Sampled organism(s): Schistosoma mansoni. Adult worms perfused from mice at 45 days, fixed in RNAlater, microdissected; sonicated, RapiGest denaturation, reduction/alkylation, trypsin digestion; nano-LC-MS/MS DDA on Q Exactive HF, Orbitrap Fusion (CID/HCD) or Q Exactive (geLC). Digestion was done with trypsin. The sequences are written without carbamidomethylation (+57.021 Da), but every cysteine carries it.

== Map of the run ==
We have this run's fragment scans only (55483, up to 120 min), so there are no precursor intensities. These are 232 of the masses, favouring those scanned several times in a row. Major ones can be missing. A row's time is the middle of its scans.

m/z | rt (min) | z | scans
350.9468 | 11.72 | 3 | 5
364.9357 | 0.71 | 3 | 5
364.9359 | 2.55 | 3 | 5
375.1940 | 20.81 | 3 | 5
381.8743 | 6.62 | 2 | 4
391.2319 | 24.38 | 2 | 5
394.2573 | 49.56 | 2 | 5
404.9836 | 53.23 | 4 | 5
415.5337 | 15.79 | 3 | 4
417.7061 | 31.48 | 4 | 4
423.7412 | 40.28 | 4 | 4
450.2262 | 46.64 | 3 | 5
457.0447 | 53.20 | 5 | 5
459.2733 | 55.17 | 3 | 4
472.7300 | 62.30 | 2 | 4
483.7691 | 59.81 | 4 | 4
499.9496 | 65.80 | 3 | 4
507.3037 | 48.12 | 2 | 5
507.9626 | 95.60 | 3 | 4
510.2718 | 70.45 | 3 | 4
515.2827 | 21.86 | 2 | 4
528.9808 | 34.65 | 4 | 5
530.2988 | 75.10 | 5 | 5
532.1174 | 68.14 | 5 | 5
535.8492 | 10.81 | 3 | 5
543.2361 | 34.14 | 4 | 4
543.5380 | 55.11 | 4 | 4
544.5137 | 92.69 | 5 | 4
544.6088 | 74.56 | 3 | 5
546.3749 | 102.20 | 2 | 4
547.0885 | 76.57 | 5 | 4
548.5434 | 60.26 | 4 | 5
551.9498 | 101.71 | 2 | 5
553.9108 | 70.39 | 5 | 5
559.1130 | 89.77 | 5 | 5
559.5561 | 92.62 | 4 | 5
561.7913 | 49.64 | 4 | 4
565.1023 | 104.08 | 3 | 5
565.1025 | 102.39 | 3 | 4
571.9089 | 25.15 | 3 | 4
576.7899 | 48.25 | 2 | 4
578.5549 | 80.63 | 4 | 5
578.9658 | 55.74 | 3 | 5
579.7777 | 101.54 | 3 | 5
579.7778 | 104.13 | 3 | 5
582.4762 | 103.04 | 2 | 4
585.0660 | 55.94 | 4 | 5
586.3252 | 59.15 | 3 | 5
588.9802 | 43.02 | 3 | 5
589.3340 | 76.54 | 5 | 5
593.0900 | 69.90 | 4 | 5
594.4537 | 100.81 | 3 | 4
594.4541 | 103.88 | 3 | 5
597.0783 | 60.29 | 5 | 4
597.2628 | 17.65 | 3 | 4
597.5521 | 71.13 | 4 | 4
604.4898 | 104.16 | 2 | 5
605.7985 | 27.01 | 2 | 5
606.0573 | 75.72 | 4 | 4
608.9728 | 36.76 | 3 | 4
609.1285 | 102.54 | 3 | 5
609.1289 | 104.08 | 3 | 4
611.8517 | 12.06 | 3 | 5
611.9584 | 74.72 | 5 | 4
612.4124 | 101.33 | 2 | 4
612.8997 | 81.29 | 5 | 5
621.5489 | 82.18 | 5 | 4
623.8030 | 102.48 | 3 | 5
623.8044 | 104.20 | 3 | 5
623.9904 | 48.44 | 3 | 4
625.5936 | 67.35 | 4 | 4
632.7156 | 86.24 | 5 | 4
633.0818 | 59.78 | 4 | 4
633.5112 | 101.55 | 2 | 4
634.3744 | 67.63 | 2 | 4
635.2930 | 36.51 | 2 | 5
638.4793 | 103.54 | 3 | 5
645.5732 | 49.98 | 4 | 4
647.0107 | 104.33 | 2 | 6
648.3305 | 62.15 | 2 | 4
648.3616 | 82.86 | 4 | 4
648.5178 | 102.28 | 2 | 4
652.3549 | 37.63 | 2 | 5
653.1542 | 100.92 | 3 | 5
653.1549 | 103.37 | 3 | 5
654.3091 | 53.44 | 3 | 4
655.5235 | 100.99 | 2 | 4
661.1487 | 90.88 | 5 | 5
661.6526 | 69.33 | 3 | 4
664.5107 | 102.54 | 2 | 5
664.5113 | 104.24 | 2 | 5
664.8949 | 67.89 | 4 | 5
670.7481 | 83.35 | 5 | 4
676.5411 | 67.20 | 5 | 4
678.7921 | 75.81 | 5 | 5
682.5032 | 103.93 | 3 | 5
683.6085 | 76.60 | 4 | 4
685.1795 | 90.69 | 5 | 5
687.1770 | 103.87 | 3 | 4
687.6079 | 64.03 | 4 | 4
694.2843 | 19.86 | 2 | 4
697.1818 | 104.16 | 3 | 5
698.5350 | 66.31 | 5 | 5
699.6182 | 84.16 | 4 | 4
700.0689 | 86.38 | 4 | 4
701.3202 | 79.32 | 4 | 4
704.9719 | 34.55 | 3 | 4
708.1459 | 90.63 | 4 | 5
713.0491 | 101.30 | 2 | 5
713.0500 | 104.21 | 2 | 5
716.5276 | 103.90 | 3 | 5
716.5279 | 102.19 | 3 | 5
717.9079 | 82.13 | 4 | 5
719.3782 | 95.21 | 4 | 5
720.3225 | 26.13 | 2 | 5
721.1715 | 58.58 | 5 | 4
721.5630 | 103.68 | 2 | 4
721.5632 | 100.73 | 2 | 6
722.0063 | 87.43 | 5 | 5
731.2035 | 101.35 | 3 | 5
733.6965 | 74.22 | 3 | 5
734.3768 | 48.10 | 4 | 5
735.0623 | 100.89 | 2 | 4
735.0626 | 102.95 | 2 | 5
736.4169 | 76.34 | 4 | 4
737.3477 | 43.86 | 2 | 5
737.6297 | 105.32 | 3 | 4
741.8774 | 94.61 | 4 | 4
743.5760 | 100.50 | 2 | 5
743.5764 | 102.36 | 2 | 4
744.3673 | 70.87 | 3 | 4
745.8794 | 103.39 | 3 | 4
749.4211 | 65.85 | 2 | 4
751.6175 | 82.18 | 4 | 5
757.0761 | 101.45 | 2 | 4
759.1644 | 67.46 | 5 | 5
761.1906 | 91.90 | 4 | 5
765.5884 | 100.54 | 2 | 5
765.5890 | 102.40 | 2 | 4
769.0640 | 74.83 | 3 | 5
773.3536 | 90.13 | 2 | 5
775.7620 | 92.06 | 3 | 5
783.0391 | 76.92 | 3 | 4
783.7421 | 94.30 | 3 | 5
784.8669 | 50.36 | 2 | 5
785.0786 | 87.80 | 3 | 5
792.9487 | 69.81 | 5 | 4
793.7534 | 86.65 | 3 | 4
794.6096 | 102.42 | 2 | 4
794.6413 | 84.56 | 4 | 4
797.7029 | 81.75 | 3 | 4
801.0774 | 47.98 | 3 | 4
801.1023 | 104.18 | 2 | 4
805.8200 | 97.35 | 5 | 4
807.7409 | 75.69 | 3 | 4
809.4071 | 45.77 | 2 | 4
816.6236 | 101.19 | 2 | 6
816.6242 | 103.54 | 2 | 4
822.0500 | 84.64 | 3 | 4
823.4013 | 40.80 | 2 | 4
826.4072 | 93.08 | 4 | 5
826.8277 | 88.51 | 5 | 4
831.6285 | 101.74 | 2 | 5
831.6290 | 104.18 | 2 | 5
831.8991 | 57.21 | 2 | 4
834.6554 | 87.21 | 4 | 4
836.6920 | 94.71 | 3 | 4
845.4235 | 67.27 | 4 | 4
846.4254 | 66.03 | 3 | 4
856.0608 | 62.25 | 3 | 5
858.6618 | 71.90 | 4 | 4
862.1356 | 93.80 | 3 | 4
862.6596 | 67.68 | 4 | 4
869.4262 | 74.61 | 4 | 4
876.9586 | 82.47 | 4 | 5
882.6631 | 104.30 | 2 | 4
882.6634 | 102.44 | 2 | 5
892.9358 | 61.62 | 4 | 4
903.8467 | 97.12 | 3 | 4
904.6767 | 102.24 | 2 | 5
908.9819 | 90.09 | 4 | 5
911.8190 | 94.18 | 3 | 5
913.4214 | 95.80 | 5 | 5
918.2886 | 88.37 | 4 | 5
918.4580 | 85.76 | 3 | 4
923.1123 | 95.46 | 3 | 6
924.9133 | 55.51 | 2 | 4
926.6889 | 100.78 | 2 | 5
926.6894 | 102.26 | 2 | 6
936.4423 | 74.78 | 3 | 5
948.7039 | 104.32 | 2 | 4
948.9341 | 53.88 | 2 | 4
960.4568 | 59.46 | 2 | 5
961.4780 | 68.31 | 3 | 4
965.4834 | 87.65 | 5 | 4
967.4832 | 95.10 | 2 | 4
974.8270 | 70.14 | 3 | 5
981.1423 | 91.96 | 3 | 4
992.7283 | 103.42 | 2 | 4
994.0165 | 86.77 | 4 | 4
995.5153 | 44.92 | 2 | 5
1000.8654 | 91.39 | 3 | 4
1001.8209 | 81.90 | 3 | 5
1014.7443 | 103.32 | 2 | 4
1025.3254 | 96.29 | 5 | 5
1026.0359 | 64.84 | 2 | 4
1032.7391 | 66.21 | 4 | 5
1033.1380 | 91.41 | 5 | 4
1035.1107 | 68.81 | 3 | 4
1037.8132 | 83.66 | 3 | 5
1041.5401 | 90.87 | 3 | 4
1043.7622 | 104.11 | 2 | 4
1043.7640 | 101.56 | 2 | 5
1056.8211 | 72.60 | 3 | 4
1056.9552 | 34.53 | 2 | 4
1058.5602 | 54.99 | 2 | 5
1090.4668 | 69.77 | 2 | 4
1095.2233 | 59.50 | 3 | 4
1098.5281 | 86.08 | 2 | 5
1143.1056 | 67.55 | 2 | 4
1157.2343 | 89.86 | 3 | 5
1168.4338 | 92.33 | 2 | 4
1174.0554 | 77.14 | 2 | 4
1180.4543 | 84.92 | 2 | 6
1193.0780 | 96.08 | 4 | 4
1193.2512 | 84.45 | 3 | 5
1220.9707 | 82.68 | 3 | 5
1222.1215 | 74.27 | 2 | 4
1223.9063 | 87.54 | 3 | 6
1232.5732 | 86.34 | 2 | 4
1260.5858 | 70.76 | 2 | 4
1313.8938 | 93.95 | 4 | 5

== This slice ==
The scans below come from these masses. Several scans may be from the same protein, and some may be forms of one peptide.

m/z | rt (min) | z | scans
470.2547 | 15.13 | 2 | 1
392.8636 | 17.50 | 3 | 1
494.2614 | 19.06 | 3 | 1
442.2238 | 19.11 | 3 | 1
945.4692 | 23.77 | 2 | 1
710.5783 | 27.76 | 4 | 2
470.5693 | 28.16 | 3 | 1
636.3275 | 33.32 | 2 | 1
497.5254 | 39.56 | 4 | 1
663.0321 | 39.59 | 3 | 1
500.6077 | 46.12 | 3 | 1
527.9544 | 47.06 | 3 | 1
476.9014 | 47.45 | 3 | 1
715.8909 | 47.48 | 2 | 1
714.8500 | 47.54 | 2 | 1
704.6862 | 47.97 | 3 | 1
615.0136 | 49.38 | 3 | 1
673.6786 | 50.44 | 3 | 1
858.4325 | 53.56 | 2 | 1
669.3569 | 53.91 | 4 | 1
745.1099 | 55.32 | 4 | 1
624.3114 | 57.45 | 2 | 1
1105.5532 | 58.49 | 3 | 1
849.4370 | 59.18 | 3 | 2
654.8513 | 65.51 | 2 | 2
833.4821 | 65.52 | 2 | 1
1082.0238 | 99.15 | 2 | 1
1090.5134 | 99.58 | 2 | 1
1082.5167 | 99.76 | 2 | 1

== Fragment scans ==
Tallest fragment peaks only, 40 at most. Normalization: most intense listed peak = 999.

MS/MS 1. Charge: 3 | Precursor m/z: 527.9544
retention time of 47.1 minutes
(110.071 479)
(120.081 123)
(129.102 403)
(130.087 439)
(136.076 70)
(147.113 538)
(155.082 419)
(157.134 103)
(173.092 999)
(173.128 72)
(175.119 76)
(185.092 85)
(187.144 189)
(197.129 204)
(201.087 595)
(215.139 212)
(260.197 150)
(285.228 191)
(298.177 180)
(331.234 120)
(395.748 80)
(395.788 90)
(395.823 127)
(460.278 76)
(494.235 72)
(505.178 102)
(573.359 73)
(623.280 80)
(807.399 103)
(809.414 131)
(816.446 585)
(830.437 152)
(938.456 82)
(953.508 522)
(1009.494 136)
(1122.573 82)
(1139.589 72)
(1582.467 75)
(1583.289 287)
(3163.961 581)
Fragment annotation: 147.11 y1 | 260.20 y2 | 331.23 y3 | 460.28 y4 | 573.36 y5 | 816.45 y7 | 953.51 y8 | 201.09 b2 | 1009.49 b9 | 1122.57 b10 | 129.10 y1-H2O | 130.09 y1-NH3 | 173.09 a2 | 187.14 IT-CO internal | 197.13 IT-H2O internal | 215.14 IT internal | 494.24 LHDQ internal | 110.07 imm H
Best hit: AEITTLHDQIEALK
Probability: 99%
Could also be: -

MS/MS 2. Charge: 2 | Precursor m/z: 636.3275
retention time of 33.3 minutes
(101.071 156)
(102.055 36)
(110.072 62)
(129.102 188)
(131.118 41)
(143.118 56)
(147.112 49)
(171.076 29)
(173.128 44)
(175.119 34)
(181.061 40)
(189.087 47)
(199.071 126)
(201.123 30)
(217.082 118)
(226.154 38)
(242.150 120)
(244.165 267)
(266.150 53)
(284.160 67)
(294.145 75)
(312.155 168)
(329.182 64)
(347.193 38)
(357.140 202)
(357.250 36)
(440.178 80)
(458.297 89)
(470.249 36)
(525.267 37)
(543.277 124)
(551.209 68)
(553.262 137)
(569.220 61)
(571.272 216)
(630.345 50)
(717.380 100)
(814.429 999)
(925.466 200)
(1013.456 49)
Fragment annotation: 147.11 y1 | 244.17 y2 | 357.25 y3 | 458.30 y4 | 630.35 y6 | 717.38 y7 | 814.43 y8 | 217.08 b2 | 129.10 y1-H2O | 226.15 y2-H2O | 925.47 y9-NH3 | 199.07 b2-H2O | 312.16 b3-H2O | 102.06 a1 | 189.09 a2 | 173.13 SI-CO internal | 201.12 SI internal | 242.15 IQ internal | 329.18 SIQ internal | 357.14 PSGD internal | 571.27 PSGDTL internal | 101.07 imm Q
Best hit: ESIQPSGDTLPK
Probability: 99%
Could also be: -

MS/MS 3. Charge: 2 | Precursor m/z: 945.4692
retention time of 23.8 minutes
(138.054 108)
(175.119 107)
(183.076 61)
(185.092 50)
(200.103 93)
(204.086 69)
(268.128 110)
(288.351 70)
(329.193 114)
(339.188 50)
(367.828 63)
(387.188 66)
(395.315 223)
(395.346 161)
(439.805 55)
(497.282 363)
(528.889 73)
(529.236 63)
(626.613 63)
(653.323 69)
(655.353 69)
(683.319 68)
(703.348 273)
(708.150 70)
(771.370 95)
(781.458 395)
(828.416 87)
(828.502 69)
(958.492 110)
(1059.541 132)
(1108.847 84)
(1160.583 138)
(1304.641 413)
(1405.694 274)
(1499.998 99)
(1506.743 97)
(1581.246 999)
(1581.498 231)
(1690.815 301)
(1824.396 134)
Fragment annotation: 175.12 y1 | 329.19 y3 | 497.28 y5 | 655.35 y7 | 958.49 y10 | 1059.54 y11 | 1160.58 y12 | 1304.64 y14 | 1405.69 y15 | 703.35 y15++ | 1506.74 y16 | 1690.82 y18 | 200.10 b2 | 183.08 b2-NH3 | 185.09 PS internal | 387.19 PSTT internal
Best hit: AQPSTTGSTTTTTSAPAPGR
Probability: 90%
Could also be: -

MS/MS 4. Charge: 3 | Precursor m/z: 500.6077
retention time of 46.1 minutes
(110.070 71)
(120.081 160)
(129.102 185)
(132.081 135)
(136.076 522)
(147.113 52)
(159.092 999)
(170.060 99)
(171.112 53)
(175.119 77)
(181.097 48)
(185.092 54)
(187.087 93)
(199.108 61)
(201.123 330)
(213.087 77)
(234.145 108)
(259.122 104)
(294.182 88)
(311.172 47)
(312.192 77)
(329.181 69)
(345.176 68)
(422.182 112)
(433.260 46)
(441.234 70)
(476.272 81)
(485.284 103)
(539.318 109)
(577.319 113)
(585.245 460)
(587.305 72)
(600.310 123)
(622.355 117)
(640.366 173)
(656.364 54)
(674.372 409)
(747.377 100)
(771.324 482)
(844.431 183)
Fragment annotation: 147.11 y1 | 234.15 y2 | 476.27 y4 | 577.32 y5 | 674.37 y6 | 329.18 b3 | 539.32 b5 | 640.37 b6 | 129.10 y1-H2O | 345.18 y3-H2O | 656.36 y6-H2O | 311.17 b3-H2O | 622.36 b6-H2O | 294.18 PIT-H2O internal | 312.19 PIT internal | 441.23 EPIT internal | 159.09 imm W
Best hit: KAEPITWPTLESK
Probability: 99%
Could also be: -

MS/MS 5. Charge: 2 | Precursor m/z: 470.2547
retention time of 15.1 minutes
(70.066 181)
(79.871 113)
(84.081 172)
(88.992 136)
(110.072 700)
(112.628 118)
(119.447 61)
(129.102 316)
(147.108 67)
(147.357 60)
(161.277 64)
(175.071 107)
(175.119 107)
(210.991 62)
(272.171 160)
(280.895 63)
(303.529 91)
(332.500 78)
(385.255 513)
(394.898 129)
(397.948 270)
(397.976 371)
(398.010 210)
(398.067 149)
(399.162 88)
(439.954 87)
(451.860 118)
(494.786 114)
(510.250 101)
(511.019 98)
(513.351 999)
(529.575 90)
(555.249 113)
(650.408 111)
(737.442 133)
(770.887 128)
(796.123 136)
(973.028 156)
Fragment annotation: 175.12 y1 | 272.17 y2 | 385.26 y3 | 513.35 y4 | 650.41 y5 | 737.44 y6 | 555.25 b5 | 175.07 a2 | 70.07 imm P | 84.08 imm K-NH3 | 110.07 imm H
Best hit: DSSHKIPR
Probability: 99%
Could also be: -

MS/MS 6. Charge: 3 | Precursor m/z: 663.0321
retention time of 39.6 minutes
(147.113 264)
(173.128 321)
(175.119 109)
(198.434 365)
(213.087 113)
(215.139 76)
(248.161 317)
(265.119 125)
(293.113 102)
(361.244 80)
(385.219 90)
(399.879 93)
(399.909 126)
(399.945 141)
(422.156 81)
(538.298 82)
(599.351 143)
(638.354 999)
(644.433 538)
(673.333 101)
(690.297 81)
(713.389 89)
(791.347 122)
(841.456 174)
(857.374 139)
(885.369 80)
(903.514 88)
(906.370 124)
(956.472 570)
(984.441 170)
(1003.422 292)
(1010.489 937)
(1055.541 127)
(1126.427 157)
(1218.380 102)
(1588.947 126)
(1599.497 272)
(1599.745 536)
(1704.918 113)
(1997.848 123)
Fragment annotation: 147.11 y1 | 248.16 y2 | 361.24 y3 | 903.51 y8 | 385.22 b3 | 599.35 b5 | 713.39 b6 | 841.46 b7 | 956.47 b8
Best hit: LRDLTNQDKQEITALTK
Probability: 99%
Could also be: -

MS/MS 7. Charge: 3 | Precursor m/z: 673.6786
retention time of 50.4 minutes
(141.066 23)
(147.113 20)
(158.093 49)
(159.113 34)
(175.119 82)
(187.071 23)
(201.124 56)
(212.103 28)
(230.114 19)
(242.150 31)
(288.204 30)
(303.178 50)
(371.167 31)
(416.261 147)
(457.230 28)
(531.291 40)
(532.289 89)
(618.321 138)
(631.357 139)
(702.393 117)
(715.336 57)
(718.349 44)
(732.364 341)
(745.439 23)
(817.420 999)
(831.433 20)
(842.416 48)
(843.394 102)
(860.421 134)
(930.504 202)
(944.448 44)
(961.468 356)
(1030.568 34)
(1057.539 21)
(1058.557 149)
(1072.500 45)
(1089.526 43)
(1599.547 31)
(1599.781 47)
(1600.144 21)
Fragment annotation: 175.12 y1 | 303.18 y2 | 416.26 y3 | 531.29 y4 | 618.32 y5 | 732.36 y6 | 860.42 y7 | 961.47 y8 | 1089.53 y9 | 532.29 b4 | 631.36 b5 | 702.39 b6 | 817.42 b7 | 930.50 b8 | 1058.56 b9 | 158.09 y1-NH3 | 715.34 y6-NH3 | 842.42 y7-H2O | 843.39 y7-NH3 | 944.45 y8-NH3 | 1072.50 y9-NH3 | 1030.57 a9 | 187.07 AD internal | 212.10 QT-H2O internal | 230.11 QT internal | 242.15 LQ internal
Best hit: FRDLVADLQTQNSDLQR
Probability: 99%
Could also be: -

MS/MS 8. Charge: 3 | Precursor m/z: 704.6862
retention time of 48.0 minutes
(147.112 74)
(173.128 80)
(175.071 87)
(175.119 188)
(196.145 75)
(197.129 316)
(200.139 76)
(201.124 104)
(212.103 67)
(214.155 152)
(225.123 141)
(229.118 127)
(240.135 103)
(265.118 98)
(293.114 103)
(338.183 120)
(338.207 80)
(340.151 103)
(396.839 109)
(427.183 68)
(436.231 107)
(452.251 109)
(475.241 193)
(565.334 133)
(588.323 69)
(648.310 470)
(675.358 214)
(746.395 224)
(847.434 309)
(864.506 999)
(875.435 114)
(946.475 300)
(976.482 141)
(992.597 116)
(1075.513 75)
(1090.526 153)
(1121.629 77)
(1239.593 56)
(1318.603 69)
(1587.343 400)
Fragment annotation: 175.12 y1 | 338.18 y2 | 475.24 y3 | 588.32 y4 | 675.36 y5 | 746.40 y6 | 847.43 y7 | 976.48 y8 | 1090.53 y9 | 1318.60 y11 | 225.12 b2-NH3 | 338.21 b3-NH3 | 452.25 b4-H2O | 565.33 b5-H2O | 214.16 a2
Best hit: QLLN[+0.9840]LPNNNNETASLHYR
Probability: 30%
Could also be: Q[+0.9840]LLNLPNNNNETASLHYR 25%; QLLNLPN[+0.9840]NNNETASLHYR 20%

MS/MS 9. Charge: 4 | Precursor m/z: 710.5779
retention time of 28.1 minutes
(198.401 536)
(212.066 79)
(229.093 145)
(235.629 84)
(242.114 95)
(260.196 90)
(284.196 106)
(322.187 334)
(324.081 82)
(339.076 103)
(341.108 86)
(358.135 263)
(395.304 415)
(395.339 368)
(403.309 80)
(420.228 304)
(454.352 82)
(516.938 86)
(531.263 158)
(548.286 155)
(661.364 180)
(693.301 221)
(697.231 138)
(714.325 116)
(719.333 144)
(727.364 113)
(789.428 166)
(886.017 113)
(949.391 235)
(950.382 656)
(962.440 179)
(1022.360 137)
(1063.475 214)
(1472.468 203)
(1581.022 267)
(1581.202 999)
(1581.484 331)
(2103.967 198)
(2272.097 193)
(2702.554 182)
Fragment annotation: 260.20 y2 | 661.36 y5 | 789.43 y6 | 322.19 y5-H2O++
Best hit: [-17.0265]-QLSCDQVITNQYDTQCIQWNTLK
Probability: 60%
Could also be: TSAENNHSSPVQHTQSNTEQIQCIK with an M+1 precursor 15%
The evidence is split between these peptides.

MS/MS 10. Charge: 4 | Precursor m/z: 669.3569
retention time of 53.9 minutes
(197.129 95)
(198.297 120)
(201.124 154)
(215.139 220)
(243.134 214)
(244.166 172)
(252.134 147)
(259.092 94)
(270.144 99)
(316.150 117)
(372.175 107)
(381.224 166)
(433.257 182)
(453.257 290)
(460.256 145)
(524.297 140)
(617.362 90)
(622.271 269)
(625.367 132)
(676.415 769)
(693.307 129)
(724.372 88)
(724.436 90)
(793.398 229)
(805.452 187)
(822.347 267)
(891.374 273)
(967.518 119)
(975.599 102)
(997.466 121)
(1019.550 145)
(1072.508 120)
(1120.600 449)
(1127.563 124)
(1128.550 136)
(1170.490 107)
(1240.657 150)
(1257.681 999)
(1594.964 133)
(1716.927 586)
Fragment annotation: 617.36 y5 | 805.45 y7 | 1257.68 y11 | 1716.93 y15 | 1240.66 y11-NH3 | 244.17 a3 | 316.15 SLD internal | 372.18 LEE internal | 460.26 PSFK internal
Best hit: SALEELSLDPSFKPLQNSTVENKK
Probability: 60%
Could also be: -

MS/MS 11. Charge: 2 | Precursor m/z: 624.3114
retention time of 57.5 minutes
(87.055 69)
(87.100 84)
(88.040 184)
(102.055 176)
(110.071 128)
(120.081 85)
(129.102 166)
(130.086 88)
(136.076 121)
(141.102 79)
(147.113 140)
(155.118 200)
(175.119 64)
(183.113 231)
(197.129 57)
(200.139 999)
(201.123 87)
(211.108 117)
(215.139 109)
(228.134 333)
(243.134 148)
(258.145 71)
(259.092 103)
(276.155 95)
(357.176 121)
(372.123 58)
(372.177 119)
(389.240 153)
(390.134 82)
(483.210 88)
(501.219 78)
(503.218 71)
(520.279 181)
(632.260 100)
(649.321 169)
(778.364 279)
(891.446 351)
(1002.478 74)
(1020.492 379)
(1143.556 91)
Fragment annotation: 147.11 y1 | 276.16 y2 | 389.24 y3 | 520.28 y4 | 649.32 y5 | 778.36 y6 | 891.45 y7 | 1020.49 y8 | 228.13 b2 | 357.18 b3 | 129.10 y1-H2O | 130.09 y1-NH3 | 258.15 y2-H2O | 1002.48 y8-H2O | 211.11 b2-NH3 | 87.06 a1 | 200.14 a2 | 215.14 LE-CO internal | 243.13 LE internal | 259.09 EE internal | 372.12 EEM-H2O internal | 372.18 ELE internal | 390.13 EEM internal | 501.22 ELEE internal | 503.22 LEEM internal | 102.06 imm E
Best hit: NLELEEMLEK
Probability: 99%
Could also be: -

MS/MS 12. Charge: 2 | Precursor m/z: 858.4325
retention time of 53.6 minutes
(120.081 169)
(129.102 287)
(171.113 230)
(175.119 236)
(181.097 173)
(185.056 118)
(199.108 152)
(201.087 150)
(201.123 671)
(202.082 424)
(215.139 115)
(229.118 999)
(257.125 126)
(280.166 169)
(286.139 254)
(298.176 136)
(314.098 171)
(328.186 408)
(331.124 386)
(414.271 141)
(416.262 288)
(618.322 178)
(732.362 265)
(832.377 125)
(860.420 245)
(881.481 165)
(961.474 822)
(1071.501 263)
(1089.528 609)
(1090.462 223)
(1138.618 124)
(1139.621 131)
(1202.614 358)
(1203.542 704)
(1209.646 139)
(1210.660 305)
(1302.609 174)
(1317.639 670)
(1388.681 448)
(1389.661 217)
Compared with scan 7, this peptide measures about 303.16 Da lighter. Recurring here: that scan's y1, y3, y5, y6, y7, y8 and y9. Shifted by that mass: scan 7's b5 to 328.19 (b3 here).
Fragment annotation: 175.12 y1 | 416.26 y3 | 618.32 y5 | 732.36 y6 | 860.42 y7 | 961.47 y8 | 1089.53 y9 | 1202.61 y10 | 1317.64 y11 | 1388.68 y12 | 229.12 b2 | 328.19 b3 | 201.12 a2 | 171.11 VA internal | 202.08 NS internal | 286.14 VAD internal
Best hit: DLVADLQTQNSDLQR
Probability: 99%
Could also be: -
Probably mixed in: ITPTVIEEIDDENAR (2+, m/z 857.93): 215.14 b2 | 832.38 y7 | 1090.46 y9 | 1203.54 y10 | 1302.61 y11

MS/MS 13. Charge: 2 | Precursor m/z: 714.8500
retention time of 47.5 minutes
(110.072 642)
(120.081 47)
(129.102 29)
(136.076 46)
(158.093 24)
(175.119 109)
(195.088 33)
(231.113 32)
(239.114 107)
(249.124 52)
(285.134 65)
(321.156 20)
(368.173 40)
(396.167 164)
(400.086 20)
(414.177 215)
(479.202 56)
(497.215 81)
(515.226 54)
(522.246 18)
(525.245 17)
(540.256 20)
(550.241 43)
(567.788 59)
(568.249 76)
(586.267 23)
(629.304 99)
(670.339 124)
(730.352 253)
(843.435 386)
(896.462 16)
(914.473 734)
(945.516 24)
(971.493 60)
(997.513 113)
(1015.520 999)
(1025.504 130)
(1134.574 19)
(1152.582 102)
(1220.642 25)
Fragment annotation: 175.12 y1 | 629.30 y5 | 730.35 y6 | 843.44 y7 | 914.47 y8 | 1015.52 y9 | 1152.58 y10 | 414.18 b3 | 515.23 b4 | 586.27 b5 | 158.09 y1-NH3 | 321.16 y2-NH3 | 525.25 y4-NH3 | 896.46 y8-H2O | 997.51 y9-H2O | 1134.57 y10-H2O | 567.79 y10-H2O++ | 396.17 b3-H2O | 497.22 b4-H2O | 568.25 b5-H2O | 249.12 a2 | 239.11 HT internal | 285.13 FH internal | 110.07 imm H | 120.08 imm F | 136.08 imm Y
Best hit: EFHTALTSFGYR
Probability: 99%
Could also be: -

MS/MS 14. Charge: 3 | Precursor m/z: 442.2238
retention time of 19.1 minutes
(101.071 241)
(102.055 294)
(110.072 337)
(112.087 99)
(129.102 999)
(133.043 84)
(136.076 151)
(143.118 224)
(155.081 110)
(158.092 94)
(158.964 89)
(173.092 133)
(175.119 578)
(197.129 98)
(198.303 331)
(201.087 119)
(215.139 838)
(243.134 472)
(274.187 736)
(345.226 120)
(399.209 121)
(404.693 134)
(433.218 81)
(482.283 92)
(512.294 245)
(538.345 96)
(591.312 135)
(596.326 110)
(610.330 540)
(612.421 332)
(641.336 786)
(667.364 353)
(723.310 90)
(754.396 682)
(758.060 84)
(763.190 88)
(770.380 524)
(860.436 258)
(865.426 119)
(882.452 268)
Fragment annotation: 175.12 y1 | 345.23 y3 | 482.28 y4 | 596.33 y5 | 667.36 y6 | 754.40 y7 | 882.45 y8 | 243.13 b2 | 158.09 y1-NH3 | 865.43 y8-NH3 | 433.22 y8-NH3++ | 215.14 a2 | 101.07 imm Q | 102.06 imm E | 110.07 imm H | 112.09 imm R-NH3
Best hit: LEAEQSANHVAR
Probability: 99%
Could also be: -

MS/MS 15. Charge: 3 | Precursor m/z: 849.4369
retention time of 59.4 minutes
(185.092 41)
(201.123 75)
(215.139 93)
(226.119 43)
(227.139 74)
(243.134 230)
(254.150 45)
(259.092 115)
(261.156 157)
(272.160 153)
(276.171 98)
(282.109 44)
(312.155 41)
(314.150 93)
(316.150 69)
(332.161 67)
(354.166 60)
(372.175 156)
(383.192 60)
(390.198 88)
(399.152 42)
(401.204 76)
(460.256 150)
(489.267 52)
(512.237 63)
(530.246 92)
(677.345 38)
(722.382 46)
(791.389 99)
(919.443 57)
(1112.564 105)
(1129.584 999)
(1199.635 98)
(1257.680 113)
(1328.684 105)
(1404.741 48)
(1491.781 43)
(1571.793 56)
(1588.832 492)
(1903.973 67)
Fragment annotation: 261.16 y2 | 390.20 y3 | 489.27 y4 | 677.35 y6 | 791.39 y7 | 919.44 y8 | 1129.58 y10 | 1257.68 y11 | 1404.74 y12 | 1491.78 y13 | 1588.83 y14 | 1903.97 y17 | 272.16 b3 | 401.20 b4 | 530.25 b5 | 1112.56 y10-NH3 | 1571.79 y14-NH3 | 254.15 b3-H2O | 383.19 b4-H2O | 512.24 b5-H2O | 185.09 PS internal | 201.12 LS internal | 215.14 LE-CO internal | 243.13 LE internal | 259.09 EE internal | 276.17 FK internal | 314.15 PSF-H2O internal | 316.15 SLD internal | 332.16 PSF internal | 354.17 LEE-H2O internal | 372.18 LEE internal | 460.26 PSFK internal
Best hit: SALEELSLDPSFKPLQNSTVENK
Probability: 99%
Could also be: -

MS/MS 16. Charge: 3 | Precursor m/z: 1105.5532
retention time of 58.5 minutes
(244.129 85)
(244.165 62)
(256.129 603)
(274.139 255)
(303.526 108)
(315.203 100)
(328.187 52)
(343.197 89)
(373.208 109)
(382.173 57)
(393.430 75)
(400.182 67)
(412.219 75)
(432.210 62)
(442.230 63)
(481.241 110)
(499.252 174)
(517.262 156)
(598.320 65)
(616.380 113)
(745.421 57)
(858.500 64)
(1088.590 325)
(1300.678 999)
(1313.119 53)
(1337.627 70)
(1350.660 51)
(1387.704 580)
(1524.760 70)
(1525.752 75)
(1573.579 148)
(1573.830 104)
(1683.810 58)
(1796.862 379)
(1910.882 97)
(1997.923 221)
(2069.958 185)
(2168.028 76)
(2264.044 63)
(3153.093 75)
Fragment annotation: 616.38 y5 | 745.42 y6 | 858.50 y7 | 1088.59 y9 | 1300.68 y11 | 1387.70 y12 | 1524.76 y13 | 1796.86 y17 | 2069.96 y20 | 274.14 b3 | 373.21 b4 | 517.26 b6 | 256.13 b3-H2O | 442.23 b5-H2O | 499.25 b6-H2O | 598.32 b7-H2O | 244.13 VSG internal | 343.20 VVSG internal | 1525.75 y13 13C
Best hit: SSVVSGVVSSSAVVASDGGGTHSPDTELELTNLR
Probability: 90%
Could also be: -

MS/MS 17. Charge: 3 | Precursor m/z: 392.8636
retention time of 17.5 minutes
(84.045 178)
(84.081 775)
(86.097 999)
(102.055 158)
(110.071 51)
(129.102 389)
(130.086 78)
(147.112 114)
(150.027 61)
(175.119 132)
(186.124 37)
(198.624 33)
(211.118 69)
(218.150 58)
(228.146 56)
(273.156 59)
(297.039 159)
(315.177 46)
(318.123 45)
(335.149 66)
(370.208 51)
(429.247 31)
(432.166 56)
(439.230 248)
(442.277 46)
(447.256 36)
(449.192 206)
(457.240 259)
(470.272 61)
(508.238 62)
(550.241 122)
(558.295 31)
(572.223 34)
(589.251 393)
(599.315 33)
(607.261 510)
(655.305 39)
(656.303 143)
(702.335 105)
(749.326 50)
Fragment annotation: 175.12 y1 | 335.15 y2 | 449.19 y3 | 550.24 y4 | 607.26 y5 | 186.12 b2 | 273.16 b3 | 370.21 b4 | 457.24 b5 | 318.12 y2-NH3 | 432.17 y3-NH3 | 589.25 y5-H2O | 702.34 y6-H2O | 439.23 b5-H2O | 429.25 a5 | 84.08 imm K-NH3 | 86.10 imm L/I
Best hit: KGSPSLGTNCR
Probability: 99%
Could also be: -

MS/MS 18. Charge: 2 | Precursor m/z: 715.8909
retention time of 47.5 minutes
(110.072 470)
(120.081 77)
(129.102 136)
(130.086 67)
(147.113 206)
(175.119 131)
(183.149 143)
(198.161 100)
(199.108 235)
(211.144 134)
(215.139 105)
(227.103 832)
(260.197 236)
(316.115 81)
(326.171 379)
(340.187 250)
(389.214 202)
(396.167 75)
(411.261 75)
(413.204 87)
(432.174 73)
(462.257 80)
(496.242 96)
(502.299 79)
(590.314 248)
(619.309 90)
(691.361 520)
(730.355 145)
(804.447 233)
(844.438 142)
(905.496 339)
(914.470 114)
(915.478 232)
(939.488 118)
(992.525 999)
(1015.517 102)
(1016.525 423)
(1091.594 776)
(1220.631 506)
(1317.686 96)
Fragment annotation: 147.11 y1 | 260.20 y2 | 462.26 y4 | 590.31 y6 | 691.36 y7 | 804.45 y8 | 905.50 y9 | 992.53 y10 | 1091.59 y11 | 1220.63 y12 | 1317.69 y13 | 211.14 b2 | 340.19 b3 | 129.10 y1-H2O | 130.09 y1-NH3 | 183.15 a2 | 199.11 PE-CO internal | 215.14 TI internal | 227.10 PE internal | 326.17 PEV internal | 413.20 PEVS internal
Best hit: IPEVSTITGASDIK
Probability: 99%
Could also be: -

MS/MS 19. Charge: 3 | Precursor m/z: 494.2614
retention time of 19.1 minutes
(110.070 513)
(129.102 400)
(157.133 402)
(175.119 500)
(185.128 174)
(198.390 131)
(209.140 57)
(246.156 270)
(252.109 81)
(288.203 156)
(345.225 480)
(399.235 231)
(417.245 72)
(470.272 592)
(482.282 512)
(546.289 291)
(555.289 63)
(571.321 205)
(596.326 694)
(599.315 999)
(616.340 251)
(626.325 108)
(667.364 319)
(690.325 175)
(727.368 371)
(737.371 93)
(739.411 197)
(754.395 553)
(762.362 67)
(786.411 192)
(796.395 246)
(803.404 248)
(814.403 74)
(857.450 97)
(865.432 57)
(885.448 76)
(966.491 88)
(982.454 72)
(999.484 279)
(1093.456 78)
Compared with scan 14, this peptide measures about 156.11 Da heavier. The peaks in common include that scan's y1, y3, y4, y5, y6 and y7.
Fragment annotation: 175.12 y1 | 246.16 y2 | 345.23 y3 | 482.28 y4 | 596.33 y5 | 667.36 y6 | 754.40 y7 | 399.24 b3 | 470.27 b4 | 599.32 b5 | 727.37 b6 | 814.40 b7 | 885.45 b8 | 999.48 b9 | 737.37 y7-NH3 | 865.43 y8-NH3 | 796.40 b7-H2O | 982.45 b9-NH3 | 571.32 a5 | 786.41 a7 | 857.45 a8 | 252.11 NH internal | 110.07 imm H
Best hit: RLEAEQSANHVAR
Probability: 90%
Could also be: -
Probably mixed in: KMKDTDSEEEIR (3+, m/z 494.24): 288.20 y2 | 417.25 y3 | 546.29 y4 | 762.36 y6 | 1093.46 y9

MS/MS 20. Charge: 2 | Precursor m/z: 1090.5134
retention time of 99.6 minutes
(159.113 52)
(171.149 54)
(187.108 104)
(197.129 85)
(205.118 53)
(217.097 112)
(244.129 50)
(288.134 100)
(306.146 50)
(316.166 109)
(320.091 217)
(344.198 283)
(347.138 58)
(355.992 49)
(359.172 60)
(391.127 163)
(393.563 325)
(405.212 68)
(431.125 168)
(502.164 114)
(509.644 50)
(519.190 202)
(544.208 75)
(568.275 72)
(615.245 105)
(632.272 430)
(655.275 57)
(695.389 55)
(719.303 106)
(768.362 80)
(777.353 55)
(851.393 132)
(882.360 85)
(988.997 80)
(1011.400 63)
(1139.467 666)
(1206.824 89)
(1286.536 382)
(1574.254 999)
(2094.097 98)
Fragment annotation: 205.12 y2 | 320.09 b3 | 391.13 b4 | 519.19 b5 | 632.27 b6 | 719.30 b7 | 882.36 b8 | 1011.40 b9 | 1139.47 b10 | 1286.54 b11 | 187.11 y2-H2O | 502.16 b5-NH3 | 568.28 b6-CH4SO | 615.25 b6-NH3 | 244.13 TAA internal | 288.13 AFS-H2O internal | 306.15 AFS internal | 347.14 M[+15.9949]AQ internal | 405.21 AFSV internal
Best hit: N[+0.9840]GM[+15.9949]AQLSYEQFLTAAFSVVS
Probability: 90%
Could also be: -

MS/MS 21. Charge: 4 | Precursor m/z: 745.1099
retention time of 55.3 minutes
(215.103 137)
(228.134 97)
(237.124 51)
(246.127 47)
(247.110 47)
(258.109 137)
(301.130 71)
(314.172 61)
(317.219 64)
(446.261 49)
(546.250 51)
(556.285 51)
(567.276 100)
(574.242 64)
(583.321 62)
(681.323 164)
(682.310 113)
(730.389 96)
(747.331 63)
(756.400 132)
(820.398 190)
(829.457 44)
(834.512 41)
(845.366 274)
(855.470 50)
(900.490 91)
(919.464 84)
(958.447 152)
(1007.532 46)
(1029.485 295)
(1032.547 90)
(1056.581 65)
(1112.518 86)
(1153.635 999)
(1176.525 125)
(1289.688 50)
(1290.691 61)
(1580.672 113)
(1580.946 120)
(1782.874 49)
Fragment annotation: 317.22 y3 | 446.26 y4 | 583.32 y5 | 730.39 y6 | 829.46 y7 | 900.49 y8 | 1056.58 y10 | 1153.64 y11 | 1290.69 y12 | 228.13 b2 | 747.33 b7-H2O | 574.24 CLYH internal
Best hit: QVYTGTDSDNGLCLYHPGVAVFHEGLK
Probability: 90%
Could also be: -

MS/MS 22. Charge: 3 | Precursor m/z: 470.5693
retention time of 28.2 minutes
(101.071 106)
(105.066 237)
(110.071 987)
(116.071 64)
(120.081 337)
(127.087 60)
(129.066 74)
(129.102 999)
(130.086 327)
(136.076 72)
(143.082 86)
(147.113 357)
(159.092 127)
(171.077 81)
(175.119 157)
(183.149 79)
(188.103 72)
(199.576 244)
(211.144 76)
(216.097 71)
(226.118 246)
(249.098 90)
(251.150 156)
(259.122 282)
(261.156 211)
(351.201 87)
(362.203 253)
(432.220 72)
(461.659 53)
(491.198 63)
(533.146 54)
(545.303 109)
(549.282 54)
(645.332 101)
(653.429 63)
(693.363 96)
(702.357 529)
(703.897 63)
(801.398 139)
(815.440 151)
Fragment annotation: 147.11 y1 | 261.16 y2 | 362.20 y3 | 645.33 y5 | 702.36 y6 | 815.44 y7 | 216.10 b2 | 129.10 y1-H2O | 130.09 y1-NH3 | 188.10 a2 | 251.15 HL internal | 101.07 imm Q | 110.07 imm H | 159.09 imm W
Best hit: NTNQHLGPWTNK
Probability: 99%
Could also be: -

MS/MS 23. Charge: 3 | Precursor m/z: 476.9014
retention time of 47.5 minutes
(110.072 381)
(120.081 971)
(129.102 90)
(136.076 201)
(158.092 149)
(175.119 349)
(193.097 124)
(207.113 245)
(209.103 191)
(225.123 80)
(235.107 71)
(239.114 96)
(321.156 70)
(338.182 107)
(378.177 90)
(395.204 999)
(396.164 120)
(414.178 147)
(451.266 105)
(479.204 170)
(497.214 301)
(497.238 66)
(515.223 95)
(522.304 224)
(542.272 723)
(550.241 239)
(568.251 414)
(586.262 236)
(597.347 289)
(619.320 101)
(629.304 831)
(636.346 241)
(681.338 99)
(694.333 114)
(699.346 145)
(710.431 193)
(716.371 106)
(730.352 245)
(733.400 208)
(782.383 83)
Same neutral mass as scan 13, at another charge and at about the same time. The peaks in common include that scan's b3, b4, b5, y1, y5 and y6.
Fragment annotation: 175.12 y1 | 338.18 y2 | 395.20 y3 | 542.27 y4 | 629.30 y5 | 730.35 y6 | 414.18 b3 | 515.22 b4 | 586.26 b5 | 699.35 b6 | 158.09 y1-NH3 | 321.16 y2-NH3 | 378.18 y3-NH3 | 396.16 b3-H2O | 497.21 b4-H2O | 568.25 b5-H2O | 681.34 b6-H2O | 782.38 b7-H2O | 207.11 SF-CO internal | 235.11 SF internal | 239.11 HT internal | 110.07 imm H | 120.08 imm F | 136.08 imm Y
Best hit: EFHTALTSFGYR
Probability: 99%
Could also be: -
Probably mixed in: AHWLSTPNAYLR (3+, m/z 476.92): 209.10 b2 | 451.27 y3 | 522.30 y4 | 636.35 y5 | 733.40 y6

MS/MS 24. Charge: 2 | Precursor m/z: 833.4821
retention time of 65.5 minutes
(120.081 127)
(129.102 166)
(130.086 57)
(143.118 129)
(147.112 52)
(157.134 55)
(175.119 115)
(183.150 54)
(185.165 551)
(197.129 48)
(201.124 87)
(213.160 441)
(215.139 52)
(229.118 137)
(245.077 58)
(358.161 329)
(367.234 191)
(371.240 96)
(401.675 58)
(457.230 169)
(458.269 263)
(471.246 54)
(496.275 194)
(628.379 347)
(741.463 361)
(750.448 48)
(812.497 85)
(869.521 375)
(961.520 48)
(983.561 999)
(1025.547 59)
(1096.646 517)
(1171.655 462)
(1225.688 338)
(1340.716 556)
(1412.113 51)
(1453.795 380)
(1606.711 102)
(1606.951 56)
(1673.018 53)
Fragment annotation: 175.12 y1 | 371.24 y3 | 458.27 y4 | 628.38 y6 | 741.46 y7 | 812.50 y8 | 869.52 y9 | 983.56 y10 | 1096.65 y11 | 1225.69 y12 | 1340.72 y13 | 1453.80 y14 | 213.16 b2 | 185.17 a2 | 197.13 PV internal | 201.12 IS internal | 229.12 ID internal | 245.08 DE internal | 358.16 IDE internal | 457.23 VIDE internal | 471.25 IDEI internal
Best hit: IVIDEINGALGISPVR
Probability: 99%
Could also be: -

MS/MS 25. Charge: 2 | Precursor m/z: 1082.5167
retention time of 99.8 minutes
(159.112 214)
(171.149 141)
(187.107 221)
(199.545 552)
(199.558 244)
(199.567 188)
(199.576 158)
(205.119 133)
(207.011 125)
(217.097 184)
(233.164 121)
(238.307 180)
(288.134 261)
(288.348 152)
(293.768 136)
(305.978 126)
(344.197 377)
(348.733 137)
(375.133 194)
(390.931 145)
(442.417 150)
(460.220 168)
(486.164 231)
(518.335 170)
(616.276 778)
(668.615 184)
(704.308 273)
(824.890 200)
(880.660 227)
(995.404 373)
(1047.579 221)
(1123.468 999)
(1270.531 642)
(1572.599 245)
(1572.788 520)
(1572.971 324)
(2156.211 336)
Relative to scan 20, the neutral mass is about 15.99 Da lighter. Recurring here: that scan's y2. Shifted by that mass: that scan's b4 to 375.13, b6 to 616.28, b9 to 995.40, b10 to 1123.47, b11 to 1270.53.
Fragment annotation: 205.12 y2 | 375.13 b4 | 616.28 b6 | 995.40 b9 | 1123.47 b10 | 1270.53 b11 | 187.11 y2-H2O | 486.16 b5-NH3
Best hit: N[+0.9840]GMAQLSYEQFLTAAFSVVS
Probability: 75%
Could also be: -

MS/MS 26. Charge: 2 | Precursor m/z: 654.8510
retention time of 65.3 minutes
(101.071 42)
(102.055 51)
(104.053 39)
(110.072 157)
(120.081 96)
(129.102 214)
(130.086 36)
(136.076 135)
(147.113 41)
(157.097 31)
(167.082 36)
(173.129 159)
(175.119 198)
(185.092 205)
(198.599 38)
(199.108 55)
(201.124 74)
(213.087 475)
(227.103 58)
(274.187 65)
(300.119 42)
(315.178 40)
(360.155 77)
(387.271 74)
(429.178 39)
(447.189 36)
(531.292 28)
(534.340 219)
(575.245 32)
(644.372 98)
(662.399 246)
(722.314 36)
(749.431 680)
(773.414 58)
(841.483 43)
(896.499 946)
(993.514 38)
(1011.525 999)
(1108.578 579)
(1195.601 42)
Fragment annotation: 175.12 y1 | 274.19 y2 | 387.27 y3 | 534.34 y4 | 662.40 y5 | 749.43 y6 | 896.50 y7 | 1011.53 y8 | 1108.58 y9 | 1195.60 y10 | 201.12 b2 | 993.51 y8-H2O | 173.13 a2 | 157.10 SP-CO internal | 167.08 SP-H2O internal | 185.09 SP internal | 213.09 PD internal | 300.12 SPD internal | 360.16 PDF internal | 447.19 SPDF internal | 575.25 PDFSQ internal | 722.31 PDFSQF internal | 101.07 imm Q | 120.08 imm F
Best hit: LSPDFSQFLVR
Probability: 99%
Could also be: -

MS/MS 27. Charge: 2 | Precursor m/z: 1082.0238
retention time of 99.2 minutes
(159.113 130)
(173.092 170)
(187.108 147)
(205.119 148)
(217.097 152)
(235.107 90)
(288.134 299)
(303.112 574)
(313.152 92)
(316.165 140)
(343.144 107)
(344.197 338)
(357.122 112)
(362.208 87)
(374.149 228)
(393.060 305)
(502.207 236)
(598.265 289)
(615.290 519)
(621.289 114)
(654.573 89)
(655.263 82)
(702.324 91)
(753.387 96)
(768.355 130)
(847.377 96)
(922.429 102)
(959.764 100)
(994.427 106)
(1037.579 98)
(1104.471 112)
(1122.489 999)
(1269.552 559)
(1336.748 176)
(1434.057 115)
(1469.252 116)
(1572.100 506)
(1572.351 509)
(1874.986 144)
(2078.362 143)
Against scan 20, this peptide measures about 16.98 Da lighter. Shared peaks include that scan's y2. Shifted by that mass: scan 20's b3 to 303.11, b4 to 374.15, b5 to 502.21, b6 to 615.29, b7 to 702.32.
Fragment annotation: 205.12 y2 | 303.11 b3 | 374.15 b4 | 502.21 b5 | 615.29 b6 | 702.32 b7 | 994.43 b9 | 1122.49 b10 | 1269.55 b11 | 187.11 y2-H2O | 357.12 b4-NH3 | 598.27 b6-NH3 | 847.38 b8-H2O | 1104.47 b10-H2O | 173.09 TA internal | 217.10 FS-H2O internal | 235.11 FS internal | 344.20 FLT-H2O internal | 362.21 FLT internal
Best hit: NGMAQLSYEQFLTAAFSVVS
Probability: 90%
Could also be: -

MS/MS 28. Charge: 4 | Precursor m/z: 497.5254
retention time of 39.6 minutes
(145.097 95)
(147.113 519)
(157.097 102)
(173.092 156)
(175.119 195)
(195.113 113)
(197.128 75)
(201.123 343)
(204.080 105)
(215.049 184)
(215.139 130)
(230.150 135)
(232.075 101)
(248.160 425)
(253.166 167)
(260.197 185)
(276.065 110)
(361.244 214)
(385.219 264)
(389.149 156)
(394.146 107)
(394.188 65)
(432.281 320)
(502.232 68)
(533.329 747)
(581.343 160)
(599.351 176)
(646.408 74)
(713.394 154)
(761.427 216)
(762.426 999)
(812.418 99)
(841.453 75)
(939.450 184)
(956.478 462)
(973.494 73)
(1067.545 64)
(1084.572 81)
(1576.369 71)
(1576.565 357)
Same neutral mass as scan 6, in a different charge state and at about the same time. Recurring here: scan 6's b3, b5, b6, b7, b8, y1, y2 and y3.
Fragment annotation: 147.11 y1 | 248.16 y2 | 361.24 y3 | 432.28 y4 | 533.33 y5 | 646.41 y6 | 385.22 b3 | 599.35 b5 | 713.39 b6 | 841.45 b7 | 956.48 b8 | 1084.57 b9 | 230.15 y2-H2O | 253.17 b2-NH3 | 581.34 b5-H2O | 939.45 b8-NH3 | 1067.55 b9-NH3 | 145.10 TA-CO internal | 173.09 TA internal | 197.13 LT-H2O internal | 215.14 LT internal
Best hit: LRDLTNQDKQEITALTK
Probability: 99%
Could also be: -

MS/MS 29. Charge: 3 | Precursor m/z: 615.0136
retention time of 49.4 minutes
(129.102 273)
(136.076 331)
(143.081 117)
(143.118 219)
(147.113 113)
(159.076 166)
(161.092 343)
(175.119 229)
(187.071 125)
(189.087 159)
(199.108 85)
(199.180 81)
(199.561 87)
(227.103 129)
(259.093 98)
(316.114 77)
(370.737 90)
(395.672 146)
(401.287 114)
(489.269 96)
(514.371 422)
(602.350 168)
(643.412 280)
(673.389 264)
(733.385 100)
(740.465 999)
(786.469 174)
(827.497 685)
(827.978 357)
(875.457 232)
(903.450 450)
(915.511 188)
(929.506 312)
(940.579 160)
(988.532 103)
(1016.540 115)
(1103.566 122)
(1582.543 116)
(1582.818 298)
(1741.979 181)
Fragment annotation: 175.12 y1 | 401.29 y3 | 514.37 y4 | 643.41 y5 | 740.47 y6 | 370.74 y6++ | 827.50 y7 | 940.58 y8 | 827.98 y15++ | 1741.98 y16 | 189.09 b2 | 903.45 b9 | 1016.54 b10 | 1103.57 b11 | 161.09 a2 | 875.46 a9 | 199.11 PE-CO internal | 227.10 PE internal
Best hit: TSSTSRPSVISPEILIR
Probability: 99%
Could also be: -
Probably mixed in: DAEELALAAAEK (2+, m/z 615.81): 147.11 y1 | 187.07 b2 | 316.11 b3 | 489.27 y5 | 602.35 y6 | 673.39 y7 | 786.47 y8 | 915.51 y9

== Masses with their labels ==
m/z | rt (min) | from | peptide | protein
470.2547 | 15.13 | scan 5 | DSSHKIPR | Dynactin subunit 1 (A0A3Q0KPL2)
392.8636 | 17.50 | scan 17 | KGSPSLGTNCR | Cysteine and histidine-rich domain (Chord)-containing, zinc binding protein, putative (G4LYA2)
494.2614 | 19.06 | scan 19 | RLEAEQSANHVAR | Dynactin subunit 1 (A0A3Q0KPL2)
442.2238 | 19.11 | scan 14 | LEAEQSANHVAR | Dynactin subunit 1 (A0A3Q0KPL2)
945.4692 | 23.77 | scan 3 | AQPSTTGSTTTTTSAPAPGR | Dynactin subunit 1 (A0A3Q0KPL2)
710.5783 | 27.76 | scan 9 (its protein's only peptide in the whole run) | [-17.0265]-QLSCDQVITNQYDTQCIQWNTLK (uncertain) | Putative rhodopsin-like orphan GPCR (A0A3Q0KRN1), if the peptide is right (rests on one peptide)
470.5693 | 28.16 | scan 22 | NTNQHLGPWTNK | peptidylprolyl isomerase (A0A3Q0KHB7)
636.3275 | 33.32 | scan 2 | ESIQPSGDTLPK | Dynactin subunit 1 (A0A3Q0KPL2)
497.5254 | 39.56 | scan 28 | LRDLTNQDKQEITALTK | Dynactin subunit 1 (A0A3Q0KPL2)
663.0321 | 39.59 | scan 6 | LRDLTNQDKQEITALTK | Dynactin subunit 1 (A0A3Q0KPL2)
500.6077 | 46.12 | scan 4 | KAEPITWPTLESK | Cysteine and histidine-rich domain (Chord)-containing, zinc binding protein, putative (G4LYA2)
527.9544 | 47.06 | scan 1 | AEITTLHDQIEALK | Dynactin subunit 1 (A0A3Q0KPL2)
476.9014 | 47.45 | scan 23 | EFHTALTSFGYR | Putative programmed cell death protein (A0A3Q0KMJ7)
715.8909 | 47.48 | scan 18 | IPEVSTITGASDIK | Dynactin subunit 1 (A0A3Q0KPL2)
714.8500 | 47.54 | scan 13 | EFHTALTSFGYR | Putative programmed cell death protein (A0A3Q0KMJ7)
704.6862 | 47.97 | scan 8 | QLLN[+0.9840]LPNNNNETASLHYR (only a guess) | Dynactin subunit 1 (A0A3Q0KPL2), if the peptide is right
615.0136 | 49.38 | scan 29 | TSSTSRPSVISPEILIR | Dynactin subunit 1 (A0A3Q0KPL2)
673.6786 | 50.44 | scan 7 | FRDLVADLQTQNSDLQR | Dynactin subunit 1 (A0A3Q0KPL2)
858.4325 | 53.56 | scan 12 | DLVADLQTQNSDLQR | Dynactin subunit 1 (A0A3Q0KPL2)
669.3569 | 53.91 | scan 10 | SALEELSLDPSFKPLQNSTVENKK (uncertain) | Cysteine and histidine-rich domain (Chord)-containing, zinc binding protein, putative (G4LYA2), if the peptide is right
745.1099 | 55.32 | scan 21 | QVYTGTDSDNGLCLYHPGVAVFHEGLK | Cysteine and histidine-rich domain (Chord)-containing, zinc binding protein, putative (G4LYA2)
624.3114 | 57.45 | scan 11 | NLELEEMLEK | Dynactin subunit 1 (A0A3Q0KPL2)
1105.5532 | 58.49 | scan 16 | SSVVSGVVSSSAVVASDGGGTHSPDTELELTNLR | Dynactin subunit 1 (A0A3Q0KPL2)
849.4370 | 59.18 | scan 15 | SALEELSLDPSFKPLQNSTVENK | Cysteine and histidine-rich domain (Chord)-containing, zinc binding protein, putative (G4LYA2)
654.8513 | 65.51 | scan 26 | LSPDFSQFLVR | Putative programmed cell death protein (A0A3Q0KMJ7)
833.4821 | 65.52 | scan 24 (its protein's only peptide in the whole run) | IVIDEINGALGISPVR | Calponin-homology (CH) domain-containing protein (A0A5K4F327) (rests on one peptide)
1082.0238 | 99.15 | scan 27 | NGMAQLSYEQFLTAAFSVVS | Putative programmed cell death protein (A0A3Q0KMJ7)
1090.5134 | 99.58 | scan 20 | N[+0.9840]GM[+15.9949]AQLSYEQFLTAAFSVVS | Putative programmed cell death protein (A0A3Q0KMJ7)
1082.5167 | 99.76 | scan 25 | N[+0.9840]GMAQLSYEQFLTAAFSVVS (uncertain) | Putative programmed cell death protein (A0A3Q0KMJ7), if the peptide is right

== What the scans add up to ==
- Scans 1, 2, 3, 5, 6, 7, 11, 12, 14, 16, 18, 19, 28 and 29: 13 peptides of Dynactin subunit 1 (A0A3Q0KPL2). These scans cover residues 219-230, 252-265, 282-337, 486-502, 556-565, 629-645, 699-711, 1075-1091 and 1266-1285 of its 1541 residues. Scan 8 may belong here too.
- Scans 4, 15, 17 and 21: 4 peptides of Cysteine and histidine-rich domain (Chord)-containing, zinc binding protein, putative (G4LYA2). These scans cover residues 122-155, 161-187 and 312-324 of its 343 residues. Scan 10 may belong here too.
- Scans 13, 20, 23, 26 and 27: 3 peptides of Putative programmed cell death protein (A0A3Q0KMJ7). These scans cover residues 96-118 and 155-174 of its 174 residues. Scan 25 may belong here too.